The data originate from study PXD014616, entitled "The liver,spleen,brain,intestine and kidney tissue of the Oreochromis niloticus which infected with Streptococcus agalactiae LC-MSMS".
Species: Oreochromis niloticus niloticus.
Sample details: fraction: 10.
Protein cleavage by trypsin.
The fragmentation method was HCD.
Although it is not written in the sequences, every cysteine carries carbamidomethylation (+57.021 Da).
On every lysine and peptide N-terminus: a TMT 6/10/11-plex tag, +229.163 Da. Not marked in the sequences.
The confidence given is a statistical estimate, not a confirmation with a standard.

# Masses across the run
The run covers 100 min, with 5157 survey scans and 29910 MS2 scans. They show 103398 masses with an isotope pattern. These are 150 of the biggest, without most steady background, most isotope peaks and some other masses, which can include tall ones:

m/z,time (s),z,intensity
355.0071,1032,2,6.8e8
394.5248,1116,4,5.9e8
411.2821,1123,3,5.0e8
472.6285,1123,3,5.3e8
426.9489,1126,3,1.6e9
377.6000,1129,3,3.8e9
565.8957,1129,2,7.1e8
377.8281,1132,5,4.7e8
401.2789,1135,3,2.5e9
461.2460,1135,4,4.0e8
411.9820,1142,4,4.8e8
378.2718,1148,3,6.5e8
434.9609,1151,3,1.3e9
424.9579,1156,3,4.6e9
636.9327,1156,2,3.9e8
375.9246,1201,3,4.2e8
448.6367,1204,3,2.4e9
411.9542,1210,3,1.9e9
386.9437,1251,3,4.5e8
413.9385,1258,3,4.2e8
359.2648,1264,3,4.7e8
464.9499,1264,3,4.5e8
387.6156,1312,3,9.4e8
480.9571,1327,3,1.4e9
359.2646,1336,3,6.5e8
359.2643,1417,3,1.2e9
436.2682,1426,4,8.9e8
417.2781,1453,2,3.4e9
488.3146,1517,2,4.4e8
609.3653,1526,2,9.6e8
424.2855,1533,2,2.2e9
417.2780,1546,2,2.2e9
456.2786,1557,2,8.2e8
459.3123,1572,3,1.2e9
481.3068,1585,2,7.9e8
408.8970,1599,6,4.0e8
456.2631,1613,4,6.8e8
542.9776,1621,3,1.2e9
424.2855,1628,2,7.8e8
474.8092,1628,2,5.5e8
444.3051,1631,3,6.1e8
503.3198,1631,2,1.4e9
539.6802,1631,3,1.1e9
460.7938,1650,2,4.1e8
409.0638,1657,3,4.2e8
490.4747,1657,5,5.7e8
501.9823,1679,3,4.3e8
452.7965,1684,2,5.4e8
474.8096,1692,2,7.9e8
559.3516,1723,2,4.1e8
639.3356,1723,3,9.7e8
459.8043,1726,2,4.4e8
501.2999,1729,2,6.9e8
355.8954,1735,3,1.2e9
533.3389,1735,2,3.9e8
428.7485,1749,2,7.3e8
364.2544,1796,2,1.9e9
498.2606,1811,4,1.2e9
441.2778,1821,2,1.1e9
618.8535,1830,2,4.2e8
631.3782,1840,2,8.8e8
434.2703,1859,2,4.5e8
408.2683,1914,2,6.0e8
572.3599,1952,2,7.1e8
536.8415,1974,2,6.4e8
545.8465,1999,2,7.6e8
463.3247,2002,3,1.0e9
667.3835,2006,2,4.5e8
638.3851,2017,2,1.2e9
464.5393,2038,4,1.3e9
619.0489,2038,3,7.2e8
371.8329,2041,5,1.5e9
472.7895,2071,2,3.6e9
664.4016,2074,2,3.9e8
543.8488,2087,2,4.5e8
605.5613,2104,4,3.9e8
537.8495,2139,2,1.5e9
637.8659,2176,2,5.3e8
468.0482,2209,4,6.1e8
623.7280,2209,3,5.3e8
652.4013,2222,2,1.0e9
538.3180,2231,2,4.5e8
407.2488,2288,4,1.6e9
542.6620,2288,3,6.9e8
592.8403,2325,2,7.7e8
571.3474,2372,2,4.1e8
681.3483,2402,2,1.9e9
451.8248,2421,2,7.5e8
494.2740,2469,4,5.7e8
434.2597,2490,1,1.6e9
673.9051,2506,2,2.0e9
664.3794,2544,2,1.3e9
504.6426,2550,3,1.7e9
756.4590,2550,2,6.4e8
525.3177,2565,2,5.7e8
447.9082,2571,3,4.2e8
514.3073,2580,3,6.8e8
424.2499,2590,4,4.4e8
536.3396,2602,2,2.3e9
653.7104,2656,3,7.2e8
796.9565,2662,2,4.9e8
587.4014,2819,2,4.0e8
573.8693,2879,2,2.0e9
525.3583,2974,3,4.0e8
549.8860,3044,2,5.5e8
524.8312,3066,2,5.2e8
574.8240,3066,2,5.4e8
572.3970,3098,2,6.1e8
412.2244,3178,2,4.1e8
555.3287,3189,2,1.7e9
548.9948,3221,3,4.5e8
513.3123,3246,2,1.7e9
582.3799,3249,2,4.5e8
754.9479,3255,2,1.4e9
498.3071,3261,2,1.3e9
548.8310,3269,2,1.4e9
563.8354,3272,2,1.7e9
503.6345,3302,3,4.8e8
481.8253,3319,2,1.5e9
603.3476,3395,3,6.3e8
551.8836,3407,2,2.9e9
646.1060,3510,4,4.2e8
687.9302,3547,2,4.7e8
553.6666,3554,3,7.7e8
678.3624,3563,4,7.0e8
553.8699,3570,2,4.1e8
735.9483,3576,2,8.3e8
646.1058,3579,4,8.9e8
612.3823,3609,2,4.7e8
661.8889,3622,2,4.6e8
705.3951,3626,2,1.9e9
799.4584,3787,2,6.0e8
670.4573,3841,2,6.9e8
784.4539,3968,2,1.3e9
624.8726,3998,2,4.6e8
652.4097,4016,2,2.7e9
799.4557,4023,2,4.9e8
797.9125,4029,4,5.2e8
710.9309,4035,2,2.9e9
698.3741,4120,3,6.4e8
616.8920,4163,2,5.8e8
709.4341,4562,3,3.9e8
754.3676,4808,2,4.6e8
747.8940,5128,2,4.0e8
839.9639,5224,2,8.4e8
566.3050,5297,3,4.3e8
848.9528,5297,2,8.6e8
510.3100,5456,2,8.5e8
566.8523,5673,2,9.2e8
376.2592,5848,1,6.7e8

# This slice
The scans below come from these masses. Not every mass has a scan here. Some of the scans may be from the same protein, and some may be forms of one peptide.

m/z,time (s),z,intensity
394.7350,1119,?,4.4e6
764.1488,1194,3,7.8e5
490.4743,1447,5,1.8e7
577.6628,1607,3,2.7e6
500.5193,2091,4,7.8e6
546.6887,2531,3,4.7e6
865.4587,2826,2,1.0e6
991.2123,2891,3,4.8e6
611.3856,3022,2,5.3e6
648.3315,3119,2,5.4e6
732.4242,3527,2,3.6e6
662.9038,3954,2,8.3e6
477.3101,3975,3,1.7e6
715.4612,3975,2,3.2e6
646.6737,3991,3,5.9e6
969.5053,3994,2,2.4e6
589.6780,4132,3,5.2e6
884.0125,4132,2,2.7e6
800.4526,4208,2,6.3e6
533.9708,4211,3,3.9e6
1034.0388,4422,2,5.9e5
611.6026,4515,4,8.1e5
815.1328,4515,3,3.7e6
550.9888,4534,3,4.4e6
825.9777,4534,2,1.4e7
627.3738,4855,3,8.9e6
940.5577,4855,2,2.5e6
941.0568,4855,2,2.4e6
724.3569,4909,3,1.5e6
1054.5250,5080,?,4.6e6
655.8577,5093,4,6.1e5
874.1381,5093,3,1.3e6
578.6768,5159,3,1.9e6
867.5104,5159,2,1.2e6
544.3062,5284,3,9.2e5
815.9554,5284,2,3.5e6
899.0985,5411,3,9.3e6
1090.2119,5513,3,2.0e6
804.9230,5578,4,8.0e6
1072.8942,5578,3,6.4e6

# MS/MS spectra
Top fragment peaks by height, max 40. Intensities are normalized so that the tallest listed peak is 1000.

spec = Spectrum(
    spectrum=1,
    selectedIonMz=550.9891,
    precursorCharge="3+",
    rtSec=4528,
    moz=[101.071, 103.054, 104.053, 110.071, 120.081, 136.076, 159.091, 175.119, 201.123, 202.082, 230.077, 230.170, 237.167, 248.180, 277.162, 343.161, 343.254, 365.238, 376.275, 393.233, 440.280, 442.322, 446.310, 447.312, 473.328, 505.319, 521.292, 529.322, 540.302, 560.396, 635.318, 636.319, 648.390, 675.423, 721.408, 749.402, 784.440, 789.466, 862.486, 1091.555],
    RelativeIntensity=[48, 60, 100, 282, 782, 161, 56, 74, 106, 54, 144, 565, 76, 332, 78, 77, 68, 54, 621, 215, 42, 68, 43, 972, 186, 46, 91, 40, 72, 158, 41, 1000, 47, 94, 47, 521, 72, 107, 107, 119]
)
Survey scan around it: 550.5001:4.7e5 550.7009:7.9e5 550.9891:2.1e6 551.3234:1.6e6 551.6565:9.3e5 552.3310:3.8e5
Identified fragments: 376.28 (y1 +K), 447.31 (y2 +A), 560.40 (y3 +I), 675.42 (y4 +D), 789.47 (y5 +N), 393.23 (b1 +Y), 521.29 (b2 +Q), 636.32 (b3 +D), 749.40 (b4 +L), 862.49 (b5 +I), 1091.56 (b7 +ND), 365.24 (a1), 721.41 (a4), 202.08 (int(ND-CO)), 230.08 (int(ND)), 343.16 (int(IND)), 101.07 (imm. Q), 136.08 (imm. Y), 230.17 (intact tag)
First choice: YQDLINDIAK, confident, 99%

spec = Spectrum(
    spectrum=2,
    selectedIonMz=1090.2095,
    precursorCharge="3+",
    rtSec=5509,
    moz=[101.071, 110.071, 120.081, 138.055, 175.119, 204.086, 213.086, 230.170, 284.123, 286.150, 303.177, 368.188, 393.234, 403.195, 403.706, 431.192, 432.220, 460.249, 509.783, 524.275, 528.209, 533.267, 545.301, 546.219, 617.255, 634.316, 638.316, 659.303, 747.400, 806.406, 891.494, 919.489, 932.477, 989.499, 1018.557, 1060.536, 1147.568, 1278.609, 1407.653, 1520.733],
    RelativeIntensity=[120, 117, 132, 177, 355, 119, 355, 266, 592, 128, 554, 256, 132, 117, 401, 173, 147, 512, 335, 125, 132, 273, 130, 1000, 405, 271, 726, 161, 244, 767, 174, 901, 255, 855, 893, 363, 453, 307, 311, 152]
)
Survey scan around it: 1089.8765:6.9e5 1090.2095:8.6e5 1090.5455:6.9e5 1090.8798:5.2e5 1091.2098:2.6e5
Identified fragments: 175.12 (y1 +R), 303.18 (y2 +Q), 432.22 (y3 +E), 533.27 (y4 +T), 634.32 (y5 +T), 747.40 (y6 +L), 932.48 (y8 +GQ), 989.50 (y9 +G), 1060.54 (y10 +A), 1147.57 (y11 +S), 1278.61 (y12 +M), 1407.65 (y13 +E), 1520.73 (y14 +I), 393.23 (b1 +Y), 524.28 (b2 +M), 638.32 (b3 +N), 806.41 (b5 +PA), 919.49 (b6 +I), 1018.56 (b7 +V), 286.15 (y2-NH3), 891.49 (a6), 213.09 (int(PD)), 284.12 (int(APD)), 431.19 (int(PDAF)), 546.22 (int(PDAFD)), 659.30 (int(PDAFDI)), 101.07 (imm. Q), 120.08 (imm. F), 230.17 (intact tag)
First choice: YMNPAIVAPDAFDIIEMSAGGQLTTEQR picked at isotope +1, confident, 99%

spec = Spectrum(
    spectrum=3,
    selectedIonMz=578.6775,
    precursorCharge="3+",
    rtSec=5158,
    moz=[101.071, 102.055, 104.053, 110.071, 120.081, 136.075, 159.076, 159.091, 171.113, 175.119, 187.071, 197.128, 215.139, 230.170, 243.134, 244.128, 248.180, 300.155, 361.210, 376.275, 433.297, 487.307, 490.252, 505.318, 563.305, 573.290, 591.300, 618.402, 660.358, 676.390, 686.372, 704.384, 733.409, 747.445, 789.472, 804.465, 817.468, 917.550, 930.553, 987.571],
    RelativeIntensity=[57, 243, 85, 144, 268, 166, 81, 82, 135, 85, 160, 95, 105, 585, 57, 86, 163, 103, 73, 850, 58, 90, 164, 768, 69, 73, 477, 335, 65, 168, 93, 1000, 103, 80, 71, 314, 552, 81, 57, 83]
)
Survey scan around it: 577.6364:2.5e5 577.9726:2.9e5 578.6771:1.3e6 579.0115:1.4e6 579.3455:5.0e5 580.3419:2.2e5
Identified fragments: 376.28 (y1 +K), 505.32 (y2 +E), 618.40 (y3 +L), 747.45 (y4 +E), 804.47 (y5 +G), 917.55 (y6 +L), 361.21 (b1 +M), 490.25 (b2 +E), 591.30 (b3 +T), 704.38 (b4 +L), 817.47 (b5 +I), 930.55 (b6 +L), 987.57 (b7 +G), 487.31 (y2-H2O), 573.29 (b3-H2O), 686.37 (b4-H2O), 563.31 (a3), 676.39 (a4), 789.47 (a5), 159.08 (int(GE-CO)), 171.11 (int(LG)), 187.07 (int(GE)), 197.13 (int(TL-H2O)), 215.14 (int(TL)), 243.13 (int(EL)), 300.16 (int(LGE)), 102.06 (imm. E), 104.05 (imm. M), 230.17 (intact tag)
First choice: METLILGELEK, confident, 99%

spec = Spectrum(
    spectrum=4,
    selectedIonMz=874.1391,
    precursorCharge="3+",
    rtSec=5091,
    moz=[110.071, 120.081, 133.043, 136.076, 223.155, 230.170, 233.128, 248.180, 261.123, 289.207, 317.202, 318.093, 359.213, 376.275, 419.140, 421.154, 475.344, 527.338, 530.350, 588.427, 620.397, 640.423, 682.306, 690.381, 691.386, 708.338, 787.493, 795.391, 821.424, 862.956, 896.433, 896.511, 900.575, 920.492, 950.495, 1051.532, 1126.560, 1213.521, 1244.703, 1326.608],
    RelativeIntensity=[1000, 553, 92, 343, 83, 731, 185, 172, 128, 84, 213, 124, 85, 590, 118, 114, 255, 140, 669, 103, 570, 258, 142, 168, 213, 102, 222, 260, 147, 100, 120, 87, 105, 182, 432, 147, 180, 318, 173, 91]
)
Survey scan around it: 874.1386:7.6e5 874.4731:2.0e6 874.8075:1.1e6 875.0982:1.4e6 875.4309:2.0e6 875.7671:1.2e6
Identified fragments: 376.28 (y1 +K), 620.40 (y3 +PF), 896.51 (y5 +FE), 1126.56 (y7 +DD), 317.20 (b1 +S), 527.34 (b3 +PI), 640.42 (b4 +I), 787.49 (b5 +F), 900.58 (b6 +I), 1244.70 (b10), 691.39 (b11²⁺ +H), 862.96 (b14²⁺ +IDD), 289.21 (a1), 110.07 (imm. H), 120.08 (imm. F), 230.17 (intact tag)
First choice: SPIIFIGTGEHIDDFEPFK, confident, 99%

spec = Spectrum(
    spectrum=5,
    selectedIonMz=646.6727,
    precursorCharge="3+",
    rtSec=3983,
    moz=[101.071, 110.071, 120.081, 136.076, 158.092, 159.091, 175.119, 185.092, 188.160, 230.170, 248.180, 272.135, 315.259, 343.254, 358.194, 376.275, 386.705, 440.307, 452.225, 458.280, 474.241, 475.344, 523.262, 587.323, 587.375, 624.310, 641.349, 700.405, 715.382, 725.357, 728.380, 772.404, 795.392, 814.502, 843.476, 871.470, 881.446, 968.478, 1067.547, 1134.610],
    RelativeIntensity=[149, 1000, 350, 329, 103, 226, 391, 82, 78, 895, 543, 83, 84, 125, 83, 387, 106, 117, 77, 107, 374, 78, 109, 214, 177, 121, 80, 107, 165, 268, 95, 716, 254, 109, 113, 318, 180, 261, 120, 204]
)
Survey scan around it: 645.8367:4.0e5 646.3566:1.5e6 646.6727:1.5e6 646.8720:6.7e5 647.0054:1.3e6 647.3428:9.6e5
Identified fragments: 175.12 (y1 +R), 452.23 (y3 +YN), 523.26 (y4 +A), 624.31 (y5 +T), 725.36 (y6 +T), 881.45 (y8 +GV), 968.48 (y9 +S), 1067.55 (y10 +V), 474.24 (b2 +ED), 587.32 (b3 +I), 715.38 (b4 +Q), 772.40 (b5 +G), 871.47 (b6 +V), 158.09 (y1-NH3), 272.14 (y2-NH3), 843.48 (a6), 101.07 (imm. Q), 136.08 (imm. Y), 230.17 (intact tag)
First choice: EDIQGVVSGVTTAYNR, confident, 99%

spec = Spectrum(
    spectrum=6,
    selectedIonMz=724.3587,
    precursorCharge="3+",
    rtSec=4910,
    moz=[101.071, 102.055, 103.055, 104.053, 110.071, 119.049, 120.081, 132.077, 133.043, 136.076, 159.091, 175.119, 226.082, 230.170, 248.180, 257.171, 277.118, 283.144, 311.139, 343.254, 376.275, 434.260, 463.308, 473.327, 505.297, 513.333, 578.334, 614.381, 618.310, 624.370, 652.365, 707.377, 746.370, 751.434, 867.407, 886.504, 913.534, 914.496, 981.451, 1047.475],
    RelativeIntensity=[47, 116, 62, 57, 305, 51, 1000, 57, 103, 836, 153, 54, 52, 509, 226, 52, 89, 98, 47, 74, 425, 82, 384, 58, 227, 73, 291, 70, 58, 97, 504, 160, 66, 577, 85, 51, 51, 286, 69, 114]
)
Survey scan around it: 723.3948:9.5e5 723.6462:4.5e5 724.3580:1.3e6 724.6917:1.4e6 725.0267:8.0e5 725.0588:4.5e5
Identified fragments: 376.28 (y1 +K), 463.31 (y2 +S), 578.33 (y3 +D), 707.38 (y4 +E), 867.41 (y5 +C), 981.45 (y6 +N), 434.26 (b2 +GF), 505.30 (b3 +A), 652.37 (b4 +F), 751.43 (b5 +V), 914.50 (b6 +Y), 624.37 (a4), 886.50 (a6), 277.12 (int(FE)), 283.14 (int(YF-CO)), 311.14 (int(YF)), 102.06 (imm. E), 120.08 (imm. F), 133.04 (imm. C(cam)), 136.08 (imm. Y), 230.17 (intact tag)
First choice: GFAFVYFENCEDSK, confident, 99%
Probable second peptide in the scan: ICDQWDVLGELTHK, 3+, precursor 724.72. Ions: 513.33 (y2), 614.38 (y3), 618.31 (b3), 746.37 (b4), 913.53 (y6), 1047.48 (b6)

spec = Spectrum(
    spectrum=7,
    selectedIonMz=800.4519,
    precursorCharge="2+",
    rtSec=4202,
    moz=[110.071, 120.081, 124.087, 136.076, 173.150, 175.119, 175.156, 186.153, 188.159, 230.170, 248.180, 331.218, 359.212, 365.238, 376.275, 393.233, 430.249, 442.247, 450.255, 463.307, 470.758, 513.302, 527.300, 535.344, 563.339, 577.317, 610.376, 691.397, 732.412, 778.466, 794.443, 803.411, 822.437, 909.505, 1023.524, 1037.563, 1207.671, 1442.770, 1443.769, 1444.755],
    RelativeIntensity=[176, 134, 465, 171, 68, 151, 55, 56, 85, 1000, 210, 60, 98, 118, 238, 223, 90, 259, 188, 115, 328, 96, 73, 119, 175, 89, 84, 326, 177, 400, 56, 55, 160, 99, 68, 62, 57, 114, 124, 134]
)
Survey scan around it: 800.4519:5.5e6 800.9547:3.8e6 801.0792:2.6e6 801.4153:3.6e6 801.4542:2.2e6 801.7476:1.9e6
Identified fragments: 376.28 (y1 +K), 463.31 (y2 +S), 610.38 (y3 +F), 778.47 (y5 +PA), 909.51 (y6 +M), 1037.56 (y7 +Q), 1207.67 (y9 +GI), 393.23 (b1 +Y), 450.26 (b2 +G), 563.34 (b3 +I), 691.40 (b4 +Q), 822.44 (b5 +M), 365.24 (a1), 535.34 (a3), 794.44 (a5), 120.08 (imm. F), 136.08 (imm. Y), 230.17 (intact tag)
First choice: YGIQMPAFSK, confident, 99%

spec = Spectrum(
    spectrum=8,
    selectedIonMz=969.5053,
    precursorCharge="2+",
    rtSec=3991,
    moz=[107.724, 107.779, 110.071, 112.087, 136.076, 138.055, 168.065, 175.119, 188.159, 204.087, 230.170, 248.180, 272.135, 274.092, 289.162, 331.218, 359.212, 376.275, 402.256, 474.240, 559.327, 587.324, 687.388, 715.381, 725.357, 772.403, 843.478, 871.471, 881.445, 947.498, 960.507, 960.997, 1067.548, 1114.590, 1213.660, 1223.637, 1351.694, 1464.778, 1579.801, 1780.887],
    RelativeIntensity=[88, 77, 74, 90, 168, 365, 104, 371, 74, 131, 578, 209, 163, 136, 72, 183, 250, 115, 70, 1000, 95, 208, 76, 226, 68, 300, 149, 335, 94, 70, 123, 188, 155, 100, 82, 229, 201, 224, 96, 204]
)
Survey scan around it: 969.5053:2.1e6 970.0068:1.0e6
The same neutral mass as scan 5, at another charge and at about the same time. Shared peaks include scan 5's b3, b4, b5, b6, y1, y6, y8 and y10.
Identified fragments: 175.12 (y1 +R), 289.16 (y2 +N), 725.36 (y6), 881.45 (y8 +GV), 1067.55 (y10 +VS), 1223.64 (y12 +GV), 1351.69 (y13 +Q), 1464.78 (y14 +I), 1579.80 (y15 +D), 359.21 (b1 +E), 474.24 (b2 +D), 587.32 (b3 +I), 715.38 (b4 +Q), 772.40 (b5 +G), 871.47 (b6 +V), 1114.59 (b9 +VSG), 1213.66 (b10 +V), 272.14 (y2-NH3), 331.22 (a1), 559.33 (a3), 687.39 (a4), 843.48 (a6), 960.51 (prec-H2O²⁺), 961.00 (prec-NH3²⁺), 112.09 (imm. R-NH3), 136.08 (imm. Y), 230.17 (intact tag)
First choice: EDIQGVVSGVTTAYNR, confident, 99%

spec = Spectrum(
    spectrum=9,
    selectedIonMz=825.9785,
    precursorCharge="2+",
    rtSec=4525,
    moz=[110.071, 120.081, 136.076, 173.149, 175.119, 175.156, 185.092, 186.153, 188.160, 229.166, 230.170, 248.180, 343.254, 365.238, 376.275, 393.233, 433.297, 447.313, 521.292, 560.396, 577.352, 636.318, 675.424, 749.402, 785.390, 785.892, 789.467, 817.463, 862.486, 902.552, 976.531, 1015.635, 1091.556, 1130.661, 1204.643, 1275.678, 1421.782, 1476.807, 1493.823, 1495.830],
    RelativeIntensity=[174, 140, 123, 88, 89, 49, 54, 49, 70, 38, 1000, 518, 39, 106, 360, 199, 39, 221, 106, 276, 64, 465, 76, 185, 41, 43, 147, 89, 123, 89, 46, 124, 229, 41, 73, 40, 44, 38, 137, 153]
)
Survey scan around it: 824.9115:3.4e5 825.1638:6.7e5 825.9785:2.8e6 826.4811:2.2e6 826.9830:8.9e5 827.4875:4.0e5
The same neutral mass as scan 1, in a different charge state and at about the same time. The peaks in common include scan 1's b4, b5, b7, y1, y2, y3, y4 and y5.
Identified fragments: 376.28 (y1 +K), 447.31 (y2 +A), 560.40 (y3 +I), 675.42 (y4 +D), 789.47 (y5 +N), 902.55 (y6 +I), 1015.64 (y7 +L), 1130.66 (y8 +D), 393.23 (b1 +Y), 521.29 (b2 +Q), 636.32 (b3 +D), 749.40 (b4 +L), 862.49 (b5 +I), 976.53 (b6 +N), 1091.56 (b7 +D), 1204.64 (b8 +I), 1275.68 (b9 +A), 365.24 (a1), 817.46 (prec-NH3²⁺), 136.08 (imm. Y), 230.17 (intact tag)
First choice: YQDLINDIAK, confident, 99%

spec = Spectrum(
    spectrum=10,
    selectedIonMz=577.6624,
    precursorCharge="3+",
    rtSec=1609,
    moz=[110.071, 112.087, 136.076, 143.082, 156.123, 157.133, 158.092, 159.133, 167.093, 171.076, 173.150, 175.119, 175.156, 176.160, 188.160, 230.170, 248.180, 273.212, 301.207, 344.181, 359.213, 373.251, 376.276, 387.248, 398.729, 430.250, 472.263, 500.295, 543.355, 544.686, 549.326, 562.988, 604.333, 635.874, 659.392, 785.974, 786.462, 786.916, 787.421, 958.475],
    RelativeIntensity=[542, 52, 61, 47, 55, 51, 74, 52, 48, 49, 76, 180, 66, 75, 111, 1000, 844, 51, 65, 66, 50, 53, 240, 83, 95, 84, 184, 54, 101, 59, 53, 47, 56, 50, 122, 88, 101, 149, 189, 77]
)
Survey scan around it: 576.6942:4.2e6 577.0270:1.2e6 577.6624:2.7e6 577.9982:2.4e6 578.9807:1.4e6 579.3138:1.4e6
Identified fragments: 175.12 (y1 +R), 387.25 (b3²⁺ +GEK), 500.30 (b5²⁺ +PE), 635.87 (b8²⁺ +TLG), 158.09 (y1-NH3), 112.09 (imm. R-NH3), 230.17 (intact tag)
First choice: GEKPETLGANTR, tentative, 55% / anything else, tentative, 45%

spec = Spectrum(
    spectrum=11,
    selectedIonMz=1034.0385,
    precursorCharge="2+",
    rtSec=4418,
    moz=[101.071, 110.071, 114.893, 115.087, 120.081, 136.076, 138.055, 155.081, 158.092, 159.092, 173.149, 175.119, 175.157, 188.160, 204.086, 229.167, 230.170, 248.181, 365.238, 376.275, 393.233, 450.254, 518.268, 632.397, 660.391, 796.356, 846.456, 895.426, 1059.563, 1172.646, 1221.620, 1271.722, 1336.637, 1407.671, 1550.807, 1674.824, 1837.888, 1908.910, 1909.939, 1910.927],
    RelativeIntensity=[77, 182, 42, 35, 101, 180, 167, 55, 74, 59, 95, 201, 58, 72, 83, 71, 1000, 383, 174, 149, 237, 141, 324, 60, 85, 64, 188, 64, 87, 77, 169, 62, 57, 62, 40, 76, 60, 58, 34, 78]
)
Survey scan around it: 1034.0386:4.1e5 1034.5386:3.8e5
Identified fragments: 175.12 (y1 +R), 518.27 (y4 +QQS), 796.36 (y6 +YD), 895.43 (y7 +V), 1221.62 (y10 +VNI), 1336.64 (y11 +D), 1407.67 (y12 +A), 393.23 (b1 +Y), 450.25 (b2 +G), 660.39 (b4 +PL), 846.46 (b6 +AD), 1059.56 (b8 +VN), 1172.65 (b9 +I), 1271.72 (b10 +V), 158.09 (y1-NH3), 365.24 (a1), 632.40 (a4), 155.08 (int(GP)), 101.07 (imm. Q), 136.08 (imm. Y), 230.17 (intact tag)
First choice: YGPLADVNIVYDQQSR, confident, 99%

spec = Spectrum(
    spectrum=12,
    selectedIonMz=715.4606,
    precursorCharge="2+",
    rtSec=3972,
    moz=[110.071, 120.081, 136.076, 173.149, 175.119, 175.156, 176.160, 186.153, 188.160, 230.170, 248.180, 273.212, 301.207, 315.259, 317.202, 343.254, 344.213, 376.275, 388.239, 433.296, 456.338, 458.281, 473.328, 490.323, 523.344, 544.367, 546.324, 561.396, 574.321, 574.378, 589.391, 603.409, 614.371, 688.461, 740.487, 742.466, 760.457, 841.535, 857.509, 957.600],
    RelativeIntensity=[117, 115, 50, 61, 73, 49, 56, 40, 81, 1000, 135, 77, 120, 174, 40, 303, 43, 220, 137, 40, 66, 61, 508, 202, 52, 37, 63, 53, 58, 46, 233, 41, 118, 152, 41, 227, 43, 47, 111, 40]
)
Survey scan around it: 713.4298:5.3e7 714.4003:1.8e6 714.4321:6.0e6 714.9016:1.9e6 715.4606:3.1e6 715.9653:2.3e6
Identified fragments: 376.28 (y1 +K), 473.33 (y2 +P), 574.38 (y3 +T), 742.47 (y5 +PA), 841.54 (y6 +V), 343.25 (b1 +L), 490.32 (b2 +F), 589.39 (b3 +V), 688.46 (b4 +V), 957.60 (b7 +PAT), 315.26 (a1), 561.40 (a3), 120.08 (imm. F), 230.17 (intact tag)
First choice: LFVVPATPK, fairly confident, 95%

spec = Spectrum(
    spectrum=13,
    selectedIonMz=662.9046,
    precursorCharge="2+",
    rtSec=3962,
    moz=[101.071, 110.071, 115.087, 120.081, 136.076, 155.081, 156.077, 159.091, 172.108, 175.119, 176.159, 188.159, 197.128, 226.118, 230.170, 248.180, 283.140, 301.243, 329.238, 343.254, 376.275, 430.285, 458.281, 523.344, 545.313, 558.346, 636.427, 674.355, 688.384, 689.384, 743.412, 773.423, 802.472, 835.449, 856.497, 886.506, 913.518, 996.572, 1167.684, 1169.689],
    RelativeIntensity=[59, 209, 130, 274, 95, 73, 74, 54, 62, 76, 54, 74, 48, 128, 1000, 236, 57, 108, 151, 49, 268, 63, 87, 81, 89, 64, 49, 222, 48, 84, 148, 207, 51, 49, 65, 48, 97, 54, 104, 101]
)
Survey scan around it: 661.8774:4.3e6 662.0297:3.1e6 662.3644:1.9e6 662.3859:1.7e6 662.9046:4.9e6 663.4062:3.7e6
Identified fragments: 376.28 (y1 +K), 523.34 (y2 +F), 636.43 (y3 +L), 996.57 (y6 +TQM), 329.24 (b1 +V), 430.29 (b2 +T), 558.35 (b3 +Q), 689.38 (b4 +M), 802.47 (b5 +L), 301.24 (a1), 101.07 (imm. Q), 120.08 (imm. F), 230.17 (intact tag)
First choice: VTQMLFK, confident, 99%

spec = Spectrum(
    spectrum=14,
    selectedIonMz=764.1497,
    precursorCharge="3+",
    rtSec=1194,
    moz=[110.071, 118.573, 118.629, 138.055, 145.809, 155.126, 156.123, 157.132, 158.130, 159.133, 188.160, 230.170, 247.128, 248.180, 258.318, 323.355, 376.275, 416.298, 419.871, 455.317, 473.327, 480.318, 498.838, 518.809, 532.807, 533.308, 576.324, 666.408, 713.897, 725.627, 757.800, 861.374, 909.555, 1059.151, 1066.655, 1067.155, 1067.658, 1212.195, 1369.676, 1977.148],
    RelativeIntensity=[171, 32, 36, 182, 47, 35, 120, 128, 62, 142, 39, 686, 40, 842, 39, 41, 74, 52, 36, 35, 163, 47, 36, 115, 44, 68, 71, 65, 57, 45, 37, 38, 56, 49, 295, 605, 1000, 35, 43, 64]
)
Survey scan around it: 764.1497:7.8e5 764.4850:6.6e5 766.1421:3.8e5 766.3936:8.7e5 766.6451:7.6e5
Identified fragments: -
First choice: unassigned

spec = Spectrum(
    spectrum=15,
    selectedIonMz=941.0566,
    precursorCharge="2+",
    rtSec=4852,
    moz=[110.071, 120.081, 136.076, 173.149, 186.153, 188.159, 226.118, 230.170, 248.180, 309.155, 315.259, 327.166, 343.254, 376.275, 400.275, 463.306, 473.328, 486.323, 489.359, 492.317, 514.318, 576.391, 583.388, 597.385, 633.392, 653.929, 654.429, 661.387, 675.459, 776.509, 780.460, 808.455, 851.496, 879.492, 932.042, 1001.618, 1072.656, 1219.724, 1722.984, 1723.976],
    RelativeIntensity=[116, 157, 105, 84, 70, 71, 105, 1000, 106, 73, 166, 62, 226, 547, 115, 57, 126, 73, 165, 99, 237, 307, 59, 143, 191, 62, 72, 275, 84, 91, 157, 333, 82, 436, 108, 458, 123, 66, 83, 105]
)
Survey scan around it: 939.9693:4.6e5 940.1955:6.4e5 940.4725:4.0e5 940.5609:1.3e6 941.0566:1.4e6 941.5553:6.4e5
Identified fragments: 376.28 (y1 +K), 489.36 (y2 +L), 576.39 (y3 +S), 675.46 (y4 +V), 776.51 (y5 +T), 1001.62 (y7 +PQ), 1072.66 (y8 +A), 1219.72 (y9 +F), 343.25 (b1 +L), 400.28 (b2 +G), 514.32 (b3 +N), 661.39 (b4 +F), 808.46 (b5 +F), 879.49 (b6 +A), 315.26 (a1), 486.32 (a3), 633.39 (a4), 780.46 (a5), 851.50 (a6), 932.04 (prec-NH3²⁺), 226.12 (int(PQ)), 309.16 (int(PQT-H2O)), 327.17 (int(PQT)), 120.08 (imm. F), 230.17 (intact tag)
First choice: LGNFFAPQTVSLK picked at isotope +1, confident, 99%

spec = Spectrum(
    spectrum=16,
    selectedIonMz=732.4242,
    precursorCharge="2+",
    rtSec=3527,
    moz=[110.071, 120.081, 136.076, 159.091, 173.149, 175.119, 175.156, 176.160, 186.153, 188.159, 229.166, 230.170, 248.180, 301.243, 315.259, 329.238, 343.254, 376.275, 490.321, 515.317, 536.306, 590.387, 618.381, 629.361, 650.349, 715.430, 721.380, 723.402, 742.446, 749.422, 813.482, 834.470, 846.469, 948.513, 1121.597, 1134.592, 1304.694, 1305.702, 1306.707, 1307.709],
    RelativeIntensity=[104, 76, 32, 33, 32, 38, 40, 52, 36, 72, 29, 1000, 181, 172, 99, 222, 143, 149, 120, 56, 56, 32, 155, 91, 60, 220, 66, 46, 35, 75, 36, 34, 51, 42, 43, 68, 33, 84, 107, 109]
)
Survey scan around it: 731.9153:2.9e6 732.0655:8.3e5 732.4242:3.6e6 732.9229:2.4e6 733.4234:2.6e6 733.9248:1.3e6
Identified fragments: 376.28 (y1 +K), 715.43 (y4 +PQN), 1121.60 (y7 +FQM), 343.25 (b1 +I), 490.32 (b2 +F), 618.38 (b3 +Q), 749.42 (b4 +M), 846.47 (b5 +P), 315.26 (a1), 590.39 (a3), 120.08 (imm. F), 230.17 (intact tag)
First choice: IFQMPQNK, confident, 99%

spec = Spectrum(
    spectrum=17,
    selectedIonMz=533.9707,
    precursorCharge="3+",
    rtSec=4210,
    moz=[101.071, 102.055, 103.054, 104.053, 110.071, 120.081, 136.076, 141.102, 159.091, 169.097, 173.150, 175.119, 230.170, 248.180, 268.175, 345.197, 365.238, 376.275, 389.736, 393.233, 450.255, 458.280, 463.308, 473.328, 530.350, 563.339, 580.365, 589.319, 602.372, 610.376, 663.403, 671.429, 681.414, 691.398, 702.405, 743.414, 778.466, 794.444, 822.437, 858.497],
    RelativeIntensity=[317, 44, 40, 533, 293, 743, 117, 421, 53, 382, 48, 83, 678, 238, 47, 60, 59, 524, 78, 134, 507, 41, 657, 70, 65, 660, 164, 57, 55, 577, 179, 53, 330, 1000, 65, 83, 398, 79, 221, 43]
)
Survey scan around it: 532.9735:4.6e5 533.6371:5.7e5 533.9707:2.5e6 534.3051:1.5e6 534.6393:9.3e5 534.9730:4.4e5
Same neutral mass as scan 7, at another charge and at about the same time. Recurring here: that scan's b2, b3, b4, b5, y1, y2, y3 and y5.
Identified fragments: 376.28 (y1 +K), 463.31 (y2 +S), 610.38 (y3 +F), 681.41 (y4 +A), 778.47 (y5 +P), 389.74 (y5²⁺), 393.23 (b1 +Y), 450.26 (b2 +G), 563.34 (b3 +I), 691.40 (b4 +Q), 822.44 (b5 +M), 663.40 (y4-H2O), 365.24 (a1), 794.44 (a5), 141.10 (int(PA-CO)), 169.10 (int(PA)), 101.07 (imm. Q), 104.05 (imm. M), 120.08 (imm. F), 136.08 (imm. Y), 230.17 (intact tag)
First choice: YGIQMPAFSK, confident, 99%

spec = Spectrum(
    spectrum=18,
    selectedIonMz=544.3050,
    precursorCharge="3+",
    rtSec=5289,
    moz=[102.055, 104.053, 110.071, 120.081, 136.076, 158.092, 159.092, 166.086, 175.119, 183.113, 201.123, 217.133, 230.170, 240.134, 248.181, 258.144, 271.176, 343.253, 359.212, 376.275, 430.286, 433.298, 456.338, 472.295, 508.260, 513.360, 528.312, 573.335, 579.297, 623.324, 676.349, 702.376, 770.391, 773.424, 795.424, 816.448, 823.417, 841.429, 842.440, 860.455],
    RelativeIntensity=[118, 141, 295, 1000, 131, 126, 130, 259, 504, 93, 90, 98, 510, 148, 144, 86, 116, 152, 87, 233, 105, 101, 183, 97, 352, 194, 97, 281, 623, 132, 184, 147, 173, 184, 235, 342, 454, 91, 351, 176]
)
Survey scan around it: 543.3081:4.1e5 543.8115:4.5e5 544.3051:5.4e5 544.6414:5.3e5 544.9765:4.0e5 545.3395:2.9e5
Identified fragments: 175.12 (y1 +R), 573.34 (y5), 702.38 (y6 +E), 343.25 (b1 +L), 456.34 (b2 +L), 513.36 (b3 +G), 816.45 (b6 +MGD), 158.09 (y1-NH3), 102.06 (imm. E), 104.05 (imm. M), 230.17 (intact tag)
First choice: LLGMGDIEGLIDR, confident, 99%

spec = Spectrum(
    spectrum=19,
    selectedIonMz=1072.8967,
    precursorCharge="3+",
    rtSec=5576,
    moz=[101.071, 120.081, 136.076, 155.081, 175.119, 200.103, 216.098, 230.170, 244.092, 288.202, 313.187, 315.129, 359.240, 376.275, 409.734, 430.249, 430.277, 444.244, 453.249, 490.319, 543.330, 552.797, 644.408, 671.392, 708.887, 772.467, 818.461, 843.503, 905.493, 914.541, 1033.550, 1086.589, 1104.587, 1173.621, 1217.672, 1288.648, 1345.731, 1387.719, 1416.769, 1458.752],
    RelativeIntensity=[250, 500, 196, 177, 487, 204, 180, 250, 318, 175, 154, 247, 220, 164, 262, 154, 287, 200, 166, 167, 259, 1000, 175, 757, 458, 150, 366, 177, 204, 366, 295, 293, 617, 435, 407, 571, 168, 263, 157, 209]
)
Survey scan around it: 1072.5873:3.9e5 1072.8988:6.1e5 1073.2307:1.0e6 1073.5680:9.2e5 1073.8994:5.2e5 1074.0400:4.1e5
Identified fragments: 175.12 (y1 +R), 288.20 (y2 +L), 359.24 (y3 +A), 430.28 (y4 +A), 644.41 (y6 +TL), 772.47 (y7 +Q), 843.50 (y8 +A), 914.54 (y9 +A), 1086.59 (y11 +GD), 1173.62 (y12 +S), 1288.65 (y13 +D), 1387.72 (y14 +V), 1458.75 (y15 +A), 430.25 (b2 +EA), 543.33 (b3 +L), 671.39 (b4 +Q), 818.46 (b5 +F), 905.49 (b6 +S), 1033.55 (b7 +Q), 1104.59 (b8 +A), 1217.67 (b9 +I), 1345.73 (b10 +Q), 1416.77 (b11 +A), 200.10 (int(QA)), 216.10 (int(SQ)), 244.09 (int(NE)), 313.19 (int(ALQ)), 315.13 (int(NEA)), 101.07 (imm. Q), 120.08 (imm. F), 230.17 (intact tag)
First choice: EALQFSQAIQAVNEAVDSGDAAQTLAALR, confident, 99%

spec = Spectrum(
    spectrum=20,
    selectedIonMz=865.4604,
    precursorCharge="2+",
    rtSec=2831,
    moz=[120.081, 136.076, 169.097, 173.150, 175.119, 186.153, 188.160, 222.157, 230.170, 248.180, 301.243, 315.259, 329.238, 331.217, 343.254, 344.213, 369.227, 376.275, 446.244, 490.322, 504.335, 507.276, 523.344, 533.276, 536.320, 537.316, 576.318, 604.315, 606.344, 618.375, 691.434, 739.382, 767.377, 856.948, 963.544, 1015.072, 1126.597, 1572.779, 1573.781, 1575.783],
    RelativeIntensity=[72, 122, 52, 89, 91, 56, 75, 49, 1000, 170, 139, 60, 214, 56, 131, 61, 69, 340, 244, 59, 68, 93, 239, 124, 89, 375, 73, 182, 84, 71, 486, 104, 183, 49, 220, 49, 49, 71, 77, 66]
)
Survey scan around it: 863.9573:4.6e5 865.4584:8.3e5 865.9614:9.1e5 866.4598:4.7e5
Identified fragments: 376.28 (y1 +K), 504.34 (y2 +Q), 618.38 (y3 +N), 963.54 (y6 +PTF), 331.22 (b1 +T), 446.24 (b2 +D), 533.28 (b3 +S), 604.32 (b4 +A), 767.38 (b5 +Y), 576.32 (a4), 739.38 (a5), 856.95 (prec-NH3²⁺), 120.08 (imm. F), 136.08 (imm. Y), 230.17 (intact tag)
First choice: TDSAYPTFNQK, confident, 99%

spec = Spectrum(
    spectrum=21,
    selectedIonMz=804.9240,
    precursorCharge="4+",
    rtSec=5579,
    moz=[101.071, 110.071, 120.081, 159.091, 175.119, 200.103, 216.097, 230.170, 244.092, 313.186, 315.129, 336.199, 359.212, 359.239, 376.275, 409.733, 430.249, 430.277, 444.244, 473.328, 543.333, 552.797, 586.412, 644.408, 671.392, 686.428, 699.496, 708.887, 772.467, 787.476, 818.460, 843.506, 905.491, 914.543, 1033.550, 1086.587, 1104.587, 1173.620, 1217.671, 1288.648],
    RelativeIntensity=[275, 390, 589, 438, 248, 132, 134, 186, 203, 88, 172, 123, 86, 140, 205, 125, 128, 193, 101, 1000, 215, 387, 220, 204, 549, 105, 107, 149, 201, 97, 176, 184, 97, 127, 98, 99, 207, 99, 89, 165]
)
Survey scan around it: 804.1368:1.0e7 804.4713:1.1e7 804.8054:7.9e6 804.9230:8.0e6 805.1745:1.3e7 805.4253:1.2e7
Same neutral mass as scan 19, in a different charge state and at about the same time. The peaks in common include scan 19's y4, y6, y7, y8, y9, y11, y12 and y13.
Identified fragments: 175.12 (y1 +R), 359.24 (y3 +AL), 430.28 (y4 +A), 644.41 (y6 +TL), 772.47 (y7 +Q), 843.51 (y8 +A), 914.54 (y9 +A), 1086.59 (y11 +GD), 1173.62 (y12 +S), 1288.65 (y13 +D), 359.21 (b1 +E), 430.25 (b2 +A), 543.33 (b3 +L), 671.39 (b4 +Q), 818.46 (b5 +F), 905.49 (b6 +S), 1033.55 (b7 +Q), 1104.59 (b8 +A), 1217.67 (b9 +I), 200.10 (int(QA)), 216.10 (int(SQ)), 244.09 (int(NE)), 313.19 (int(ALQ)), 315.13 (int(NEA)), 101.07 (imm. Q), 120.08 (imm. F), 230.17 (intact tag)
First choice: EALQFSQAIQAVNEAVDSGDAAQTLAALR, confident, 99%
Probable second peptide in the scan: ETIITVTCWIQHLIPK, 3+, precursor 804.14. Ions: 376.28 (y1), 473.33 (y2), 586.41 (y3), 686.43 (b4), 699.50 (y4), 787.48 (b5)

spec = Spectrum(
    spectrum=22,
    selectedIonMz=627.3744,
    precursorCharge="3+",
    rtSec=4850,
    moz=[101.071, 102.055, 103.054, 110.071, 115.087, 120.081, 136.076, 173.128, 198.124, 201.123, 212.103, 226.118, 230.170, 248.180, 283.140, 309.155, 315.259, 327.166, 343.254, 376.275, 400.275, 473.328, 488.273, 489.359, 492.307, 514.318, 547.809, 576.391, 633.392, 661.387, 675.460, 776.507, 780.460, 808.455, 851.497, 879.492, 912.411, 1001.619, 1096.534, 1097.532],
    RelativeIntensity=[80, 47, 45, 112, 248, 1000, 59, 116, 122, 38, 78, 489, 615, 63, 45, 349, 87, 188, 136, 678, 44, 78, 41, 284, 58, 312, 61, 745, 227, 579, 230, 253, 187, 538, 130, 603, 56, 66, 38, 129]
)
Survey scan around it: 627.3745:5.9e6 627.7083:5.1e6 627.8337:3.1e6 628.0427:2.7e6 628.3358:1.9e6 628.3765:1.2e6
Identified fragments: 376.28 (y1 +K), 489.36 (y2 +L), 576.39 (y3 +S), 675.46 (y4 +V), 776.51 (y5 +T), 1001.62 (y7 +PQ), 343.25 (b1 +L), 400.28 (b2 +G), 514.32 (b3 +N), 661.39 (b4 +F), 808.46 (b5 +F), 879.49 (b6 +A), 492.31 (y7-H2O²⁺), 315.26 (a1), 633.39 (a4), 780.46 (a5), 851.50 (a6), 173.13 (int(TV-CO)), 198.12 (int(PQ-CO)), 201.12 (int(TV)), 226.12 (int(PQ)), 309.16 (int(PQT-H2O)), 327.17 (int(PQT)), 101.07 (imm. Q), 120.08 (imm. F), 230.17 (intact tag)
First choice: LGNFFAPQTVSLK, confident, 99%

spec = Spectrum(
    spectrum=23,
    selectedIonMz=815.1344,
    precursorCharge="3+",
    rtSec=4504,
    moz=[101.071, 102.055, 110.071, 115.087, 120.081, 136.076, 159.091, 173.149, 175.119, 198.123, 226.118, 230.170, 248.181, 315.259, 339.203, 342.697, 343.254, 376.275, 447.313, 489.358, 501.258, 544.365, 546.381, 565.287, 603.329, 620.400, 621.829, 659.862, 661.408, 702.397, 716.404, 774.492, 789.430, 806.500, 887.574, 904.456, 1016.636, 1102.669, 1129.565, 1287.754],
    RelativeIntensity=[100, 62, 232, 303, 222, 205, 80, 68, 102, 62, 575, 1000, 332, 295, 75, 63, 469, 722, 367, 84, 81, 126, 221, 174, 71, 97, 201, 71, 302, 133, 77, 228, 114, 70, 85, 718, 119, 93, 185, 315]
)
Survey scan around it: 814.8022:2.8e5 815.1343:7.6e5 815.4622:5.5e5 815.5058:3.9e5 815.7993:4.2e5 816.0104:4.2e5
Identified fragments: 376.28 (y1 +K), 447.31 (y2 +A), 546.38 (y3 +V), 661.41 (y4 +D), 774.49 (y5 +I), 887.57 (y6 +L), 1102.67 (y9 +SGA), 603.33 (b4), 702.40 (b5 +V), 789.43 (b6 +S), 904.46 (b7 +D), 1129.57 (b9 +PQ), 339.20 (int(PQL)), 101.07 (imm. Q), 230.17 (intact tag)
First choice: AQSSVSDPQLVSGALIDVAK, confident, 99%

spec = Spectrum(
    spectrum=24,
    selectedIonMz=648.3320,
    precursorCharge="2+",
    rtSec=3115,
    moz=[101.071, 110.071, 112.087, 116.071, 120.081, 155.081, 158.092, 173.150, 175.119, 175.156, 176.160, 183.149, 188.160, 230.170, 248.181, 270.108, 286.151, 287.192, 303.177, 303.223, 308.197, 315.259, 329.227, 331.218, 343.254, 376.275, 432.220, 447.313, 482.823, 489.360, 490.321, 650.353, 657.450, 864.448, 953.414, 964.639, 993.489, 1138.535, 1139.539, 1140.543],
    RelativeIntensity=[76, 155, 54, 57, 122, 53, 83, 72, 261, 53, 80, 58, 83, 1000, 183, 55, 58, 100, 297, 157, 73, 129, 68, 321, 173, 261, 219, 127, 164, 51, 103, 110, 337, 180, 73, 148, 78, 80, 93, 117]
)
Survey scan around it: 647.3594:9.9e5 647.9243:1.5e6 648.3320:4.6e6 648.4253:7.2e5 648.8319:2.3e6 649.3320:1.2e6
Identified fragments: 175.12 (y1 +R), 303.18 (y2 +Q), 432.22 (y3 +E), 953.41 (y7), 343.25 (b1 +L), 490.32 (b2 +F), 650.35 (b3 +C), 864.45 (b5 +VD), 993.49 (b6 +E), 158.09 (y1-NH3), 286.15 (y2-NH3), 315.26 (a1), 101.07 (imm. Q), 112.09 (imm. R-NH3), 120.08 (imm. F), 230.17 (intact tag)
First choice: LFCVDEQR, confident, 99%

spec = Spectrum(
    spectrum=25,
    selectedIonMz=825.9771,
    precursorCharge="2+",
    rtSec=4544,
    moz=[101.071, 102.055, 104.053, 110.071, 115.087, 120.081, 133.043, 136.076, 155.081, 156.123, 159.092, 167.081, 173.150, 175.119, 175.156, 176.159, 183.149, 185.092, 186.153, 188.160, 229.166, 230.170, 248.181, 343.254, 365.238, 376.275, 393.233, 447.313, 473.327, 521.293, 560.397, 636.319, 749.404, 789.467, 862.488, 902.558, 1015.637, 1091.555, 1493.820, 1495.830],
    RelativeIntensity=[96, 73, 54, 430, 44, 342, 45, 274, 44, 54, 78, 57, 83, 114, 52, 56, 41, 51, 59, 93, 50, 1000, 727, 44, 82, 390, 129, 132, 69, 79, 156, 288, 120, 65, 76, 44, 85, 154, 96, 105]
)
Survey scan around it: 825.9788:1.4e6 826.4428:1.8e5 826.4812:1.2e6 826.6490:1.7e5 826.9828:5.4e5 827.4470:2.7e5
The same precursor as scan 9 and at about the same time. The peaks in common include scan 9's b5, b7, y1, y2, y3, y5, y6 and y7.
Identified fragments: 376.28 (y1 +K), 447.31 (y2 +A), 560.40 (y3 +I), 789.47 (y5 +ND), 902.56 (y6 +I), 1015.64 (y7 +L), 393.23 (b1 +Y), 521.29 (b2 +Q), 636.32 (b3 +D), 749.40 (b4 +L), 862.49 (b5 +I), 1091.56 (b7 +ND), 365.24 (a1), 101.07 (imm. Q), 136.08 (imm. Y), 230.17 (intact tag)
First choice: YQDLINDIAK, confident, 99%

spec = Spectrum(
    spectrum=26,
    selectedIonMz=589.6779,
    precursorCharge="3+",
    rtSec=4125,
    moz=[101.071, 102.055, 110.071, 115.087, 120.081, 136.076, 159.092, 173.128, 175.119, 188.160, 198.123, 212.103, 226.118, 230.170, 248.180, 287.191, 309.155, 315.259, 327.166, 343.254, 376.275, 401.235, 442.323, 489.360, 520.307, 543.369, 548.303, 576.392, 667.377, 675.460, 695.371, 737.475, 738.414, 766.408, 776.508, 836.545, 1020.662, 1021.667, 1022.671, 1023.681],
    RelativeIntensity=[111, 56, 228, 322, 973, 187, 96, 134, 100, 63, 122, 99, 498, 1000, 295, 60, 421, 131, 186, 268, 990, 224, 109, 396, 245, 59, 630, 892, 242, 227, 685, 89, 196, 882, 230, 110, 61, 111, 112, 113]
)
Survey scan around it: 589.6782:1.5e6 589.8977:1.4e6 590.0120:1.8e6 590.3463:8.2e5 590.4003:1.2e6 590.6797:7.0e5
Against scan 22, the neutral mass is about 113.09 Da lighter. The peaks in common include that scan's y1, y2, y3, y4 and y5. Shifted by that mass: that scan's b2 to 287.19 (b1 here), b3 to 401.24 (b2 here), b4 to 548.30 (b3 here), b5 to 695.37 (b4 here), b6 to 766.41 (b5 here).
Identified fragments: 376.28 (y1 +K), 489.36 (y2 +L), 576.39 (y3 +S), 675.46 (y4 +V), 776.51 (y5 +T), 287.19 (b1 +G), 401.24 (b2 +N), 548.30 (b3 +F), 695.37 (b4 +F), 766.41 (b5 +A), 520.31 (a3), 667.38 (a4), 738.41 (a5), 198.12 (int(PQ-CO)), 226.12 (int(PQ)), 309.16 (int(PQT-H2O)), 327.17 (int(PQT)), 101.07 (imm. Q), 120.08 (imm. F), 230.17 (intact tag)
First choice: GNFFAPQTVSLK, confident, 99%

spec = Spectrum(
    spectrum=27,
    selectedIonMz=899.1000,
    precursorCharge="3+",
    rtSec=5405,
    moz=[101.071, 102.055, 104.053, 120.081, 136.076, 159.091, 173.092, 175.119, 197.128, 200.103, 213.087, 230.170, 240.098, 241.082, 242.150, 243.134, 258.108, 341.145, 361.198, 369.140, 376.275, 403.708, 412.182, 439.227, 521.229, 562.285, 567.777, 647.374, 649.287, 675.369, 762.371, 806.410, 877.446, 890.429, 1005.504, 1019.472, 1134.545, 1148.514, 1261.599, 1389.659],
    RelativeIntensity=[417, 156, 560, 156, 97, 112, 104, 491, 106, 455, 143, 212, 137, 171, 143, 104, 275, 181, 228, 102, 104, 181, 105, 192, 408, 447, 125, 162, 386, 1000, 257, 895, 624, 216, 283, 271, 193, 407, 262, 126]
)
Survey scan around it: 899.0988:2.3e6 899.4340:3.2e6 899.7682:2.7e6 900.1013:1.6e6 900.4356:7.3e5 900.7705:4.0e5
Identified fragments: 175.12 (y1 +R), 361.20 (y2 +W), 521.23 (y3 +C), 649.29 (y4 +Q), 762.37 (y5 +L), 890.43 (y6 +Q), 1019.47 (y7 +E), 1148.51 (y8 +E), 1261.60 (y9 +L), 1389.66 (y10 +Q), 562.29 (b3 +SMN), 675.37 (b4 +L), 806.41 (b5 +M), 877.45 (b6 +A), 1005.50 (b7 +Q), 1134.55 (b8 +E), 647.37 (a4), 173.09 (int(TA)), 200.10 (int(AQ)), 240.10 (int(QE-H2O)), 242.15 (int(QL)), 243.13 (int(LE)), 258.11 (int(QE)), 101.07 (imm. Q), 102.06 (imm. E), 104.05 (imm. M), 159.09 (imm. W), 230.17 (intact tag)
First choice: SMNLMAQETAQLEEQLQCWR, confident, 99%

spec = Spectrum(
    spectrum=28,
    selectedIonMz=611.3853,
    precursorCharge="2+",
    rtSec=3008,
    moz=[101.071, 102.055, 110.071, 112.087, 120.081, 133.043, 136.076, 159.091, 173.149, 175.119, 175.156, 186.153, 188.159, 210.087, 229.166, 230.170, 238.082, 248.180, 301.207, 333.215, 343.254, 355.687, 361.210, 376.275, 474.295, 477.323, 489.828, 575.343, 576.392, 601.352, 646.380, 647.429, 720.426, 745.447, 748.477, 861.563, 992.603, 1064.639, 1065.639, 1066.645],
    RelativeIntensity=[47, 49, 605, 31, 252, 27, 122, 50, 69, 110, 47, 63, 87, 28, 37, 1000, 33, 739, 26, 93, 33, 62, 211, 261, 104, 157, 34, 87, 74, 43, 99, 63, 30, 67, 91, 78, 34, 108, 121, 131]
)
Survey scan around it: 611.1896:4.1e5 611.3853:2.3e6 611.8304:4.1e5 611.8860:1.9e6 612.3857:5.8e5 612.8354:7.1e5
Identified fragments: 376.28 (y1 +K), 576.39 (y3 +SL), 647.43 (y4 +A), 748.48 (y5 +T), 861.56 (y6 +L), 361.21 (b1 +M), 474.30 (b2 +L), 575.34 (b3 +T), 646.38 (b4 +A), 333.22 (a1), 230.17 (intact tag)
First choice: MLTASLK, leaning, 75% / anything else, doubtful, 25%

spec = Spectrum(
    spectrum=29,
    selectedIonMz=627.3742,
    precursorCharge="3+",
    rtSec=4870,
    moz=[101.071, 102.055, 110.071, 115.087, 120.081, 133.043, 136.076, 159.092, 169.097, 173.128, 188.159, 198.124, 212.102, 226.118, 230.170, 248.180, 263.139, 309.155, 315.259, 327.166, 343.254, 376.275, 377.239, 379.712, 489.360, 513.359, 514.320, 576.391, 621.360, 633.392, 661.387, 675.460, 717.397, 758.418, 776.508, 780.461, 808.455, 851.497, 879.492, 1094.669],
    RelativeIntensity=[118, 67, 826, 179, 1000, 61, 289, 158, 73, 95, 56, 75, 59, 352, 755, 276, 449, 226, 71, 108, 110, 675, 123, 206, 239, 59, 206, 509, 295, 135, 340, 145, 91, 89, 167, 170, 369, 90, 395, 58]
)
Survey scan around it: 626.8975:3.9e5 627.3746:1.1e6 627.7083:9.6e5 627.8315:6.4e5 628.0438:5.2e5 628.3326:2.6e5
The same precursor as scan 22 and at about the same time. Shared peaks include scan 22's b4, b5, b6, y1, y2, y3, y4 and y5.
Identified fragments: 376.28 (y1 +K), 489.36 (y2 +L), 576.39 (y3 +S), 675.46 (y4 +V), 776.51 (y5 +T), 343.25 (b1 +L), 514.32 (b3 +GN), 661.39 (b4 +F), 808.46 (b5 +F), 879.49 (b6 +A), 315.26 (a1), 633.39 (a4), 780.46 (a5), 851.50 (a6), 169.10 (int(AP)), 198.12 (int(PQ-CO)), 226.12 (int(PQ)), 309.16 (int(PQT-H2O)), 327.17 (int(PQT)), 101.07 (imm. Q), 120.08 (imm. F), 230.17 (intact tag)
First choice: LGNFFAPQTVSLK, confident, 99%

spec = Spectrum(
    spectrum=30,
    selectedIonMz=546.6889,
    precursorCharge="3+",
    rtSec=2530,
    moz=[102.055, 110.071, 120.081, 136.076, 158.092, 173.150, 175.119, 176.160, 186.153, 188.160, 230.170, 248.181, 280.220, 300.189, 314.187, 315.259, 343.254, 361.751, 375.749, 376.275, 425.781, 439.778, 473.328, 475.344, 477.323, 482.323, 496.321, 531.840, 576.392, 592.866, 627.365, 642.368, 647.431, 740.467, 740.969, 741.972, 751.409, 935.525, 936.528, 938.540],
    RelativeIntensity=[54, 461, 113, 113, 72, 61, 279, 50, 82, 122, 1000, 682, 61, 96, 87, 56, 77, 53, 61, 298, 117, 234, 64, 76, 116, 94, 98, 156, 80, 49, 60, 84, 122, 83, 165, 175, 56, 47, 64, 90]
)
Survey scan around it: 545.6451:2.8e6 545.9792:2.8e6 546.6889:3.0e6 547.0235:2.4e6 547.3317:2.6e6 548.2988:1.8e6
Identified fragments: 376.28 (y1 +K), 477.32 (y2 +T), 576.39 (y3 +V), 647.43 (y4 +A), 375.75 (b2²⁺ +KY), 439.78 (b3²⁺ +Q), 496.32 (b4²⁺ +I), 531.84 (b5²⁺ +A), 136.08 (imm. Y), 230.17 (intact tag)
First choice: KYQIAVTK, fairly confident, 95%

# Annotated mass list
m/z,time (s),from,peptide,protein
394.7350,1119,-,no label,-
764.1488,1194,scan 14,no label,-
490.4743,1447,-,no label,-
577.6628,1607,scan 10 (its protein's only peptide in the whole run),GEKPETLGANTR (uncertain),"glucuronosyltransferase (A0A669B9N9), if the peptide is right (rests on one peptide)"
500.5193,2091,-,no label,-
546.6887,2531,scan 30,KYQIAVTK,SMC1A
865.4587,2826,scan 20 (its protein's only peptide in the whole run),TDSAYPTFNQK,Complement C1q subcomponent subunit A (A0A669CIB1) (rests on one peptide)
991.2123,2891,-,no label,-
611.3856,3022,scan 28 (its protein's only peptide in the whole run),MLTASLK (uncertain),"RHCG, if the peptide is right (rests on one peptide)"
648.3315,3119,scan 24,LFCVDEQR,Tripartite motif containing 35-12 (A0A669DPE7)
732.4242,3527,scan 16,IFQMPQNK,IQGAP1
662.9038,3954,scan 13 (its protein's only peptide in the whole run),VTQMLFK,TPRKB (rests on one peptide)
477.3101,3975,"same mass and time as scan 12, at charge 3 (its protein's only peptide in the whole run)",LFVVPATPK,PLD3 (rests on one peptide)
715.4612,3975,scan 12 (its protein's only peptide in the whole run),LFVVPATPK,PLD3 (rests on one peptide)
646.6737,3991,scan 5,EDIQGVVSGVTTAYNR,IQGAP1
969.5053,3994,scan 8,EDIQGVVSGVTTAYNR,IQGAP1
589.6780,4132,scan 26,GNFFAPQTVSLK,IQGAP1
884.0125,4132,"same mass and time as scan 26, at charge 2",GNFFAPQTVSLK,IQGAP1
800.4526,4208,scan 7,YGIQMPAFSK,IQGAP1
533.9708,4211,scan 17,YGIQMPAFSK,IQGAP1
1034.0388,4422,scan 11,YGPLADVNIVYDQQSR,TRA2B
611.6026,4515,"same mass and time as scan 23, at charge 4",AQSSVSDPQLVSGALIDVAK,Tripartite motif containing 35-12 (A0A669DPE7)
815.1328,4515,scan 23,AQSSVSDPQLVSGALIDVAK,Tripartite motif containing 35-12 (A0A669DPE7)
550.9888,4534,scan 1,YQDLINDIAK,IQGAP1
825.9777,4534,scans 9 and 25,YQDLINDIAK,IQGAP1
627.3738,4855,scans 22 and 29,LGNFFAPQTVSLK,IQGAP1
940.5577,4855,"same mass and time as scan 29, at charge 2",LGNFFAPQTVSLK,IQGAP1
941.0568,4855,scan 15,LGNFFAPQTVSLK picked at isotope +1,IQGAP1
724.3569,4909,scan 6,GFAFVYFENCEDSK,TRA2B
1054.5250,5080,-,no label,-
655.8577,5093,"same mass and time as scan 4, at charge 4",SPIIFIGTGEHIDDFEPFK,SRP54
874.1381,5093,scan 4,SPIIFIGTGEHIDDFEPFK,SRP54
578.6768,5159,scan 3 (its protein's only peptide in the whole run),METLILGELEK,POLB (rests on one peptide)
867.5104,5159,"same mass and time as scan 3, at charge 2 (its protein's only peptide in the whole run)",METLILGELEK,POLB (rests on one peptide)
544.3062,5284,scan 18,LLGMGDIEGLIDR,SRP54
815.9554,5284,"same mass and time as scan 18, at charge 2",LLGMGDIEGLIDR,SRP54
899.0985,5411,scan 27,SMNLMAQETAQLEEQLQCWR,ARL6IP1
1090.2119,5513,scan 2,YMNPAIVAPDAFDIIEMSAGGQLTTEQR picked at isotope +1,IQGAP1
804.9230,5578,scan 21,EALQFSQAIQAVNEAVDSGDAAQTLAALR,IQGAP1
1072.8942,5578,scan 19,EALQFSQAIQAVNEAVDSGDAAQTLAALR,IQGAP1

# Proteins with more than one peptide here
- Scans 1, 2, 5, 7, 8, 9, 15, 16, 17, 19, 21, 22, 25, 26 and 29: 8 peptides of IQ motif containing GTPase activating protein 1 (IQGAP1, A0A669CAF0). These scans cover residues 77-89, 172-181, 587-615, 691-706, 955-962, 1160-1187 and 1436-1445 of its 1606 residues.
- Scans 4 and 18: 2 peptides of Signal recognition particle 54 kDa protein (SRP54, A0A669DBQ8). These scans cover residues 268-286 and 294-306 of its 504 residues.
- Scans 6 and 11: 2 peptides of Transformer-2 protein homolog beta (TRA2B, I3IYB7). These scans cover residues 134-149 and 153-166 of its 269 residues.
- Scans 23 and 24: 2 peptides of Tripartite motif containing 35-12 (A0A669DPE7). These scans cover residues 107-114 and 332-351 of its 545 residues.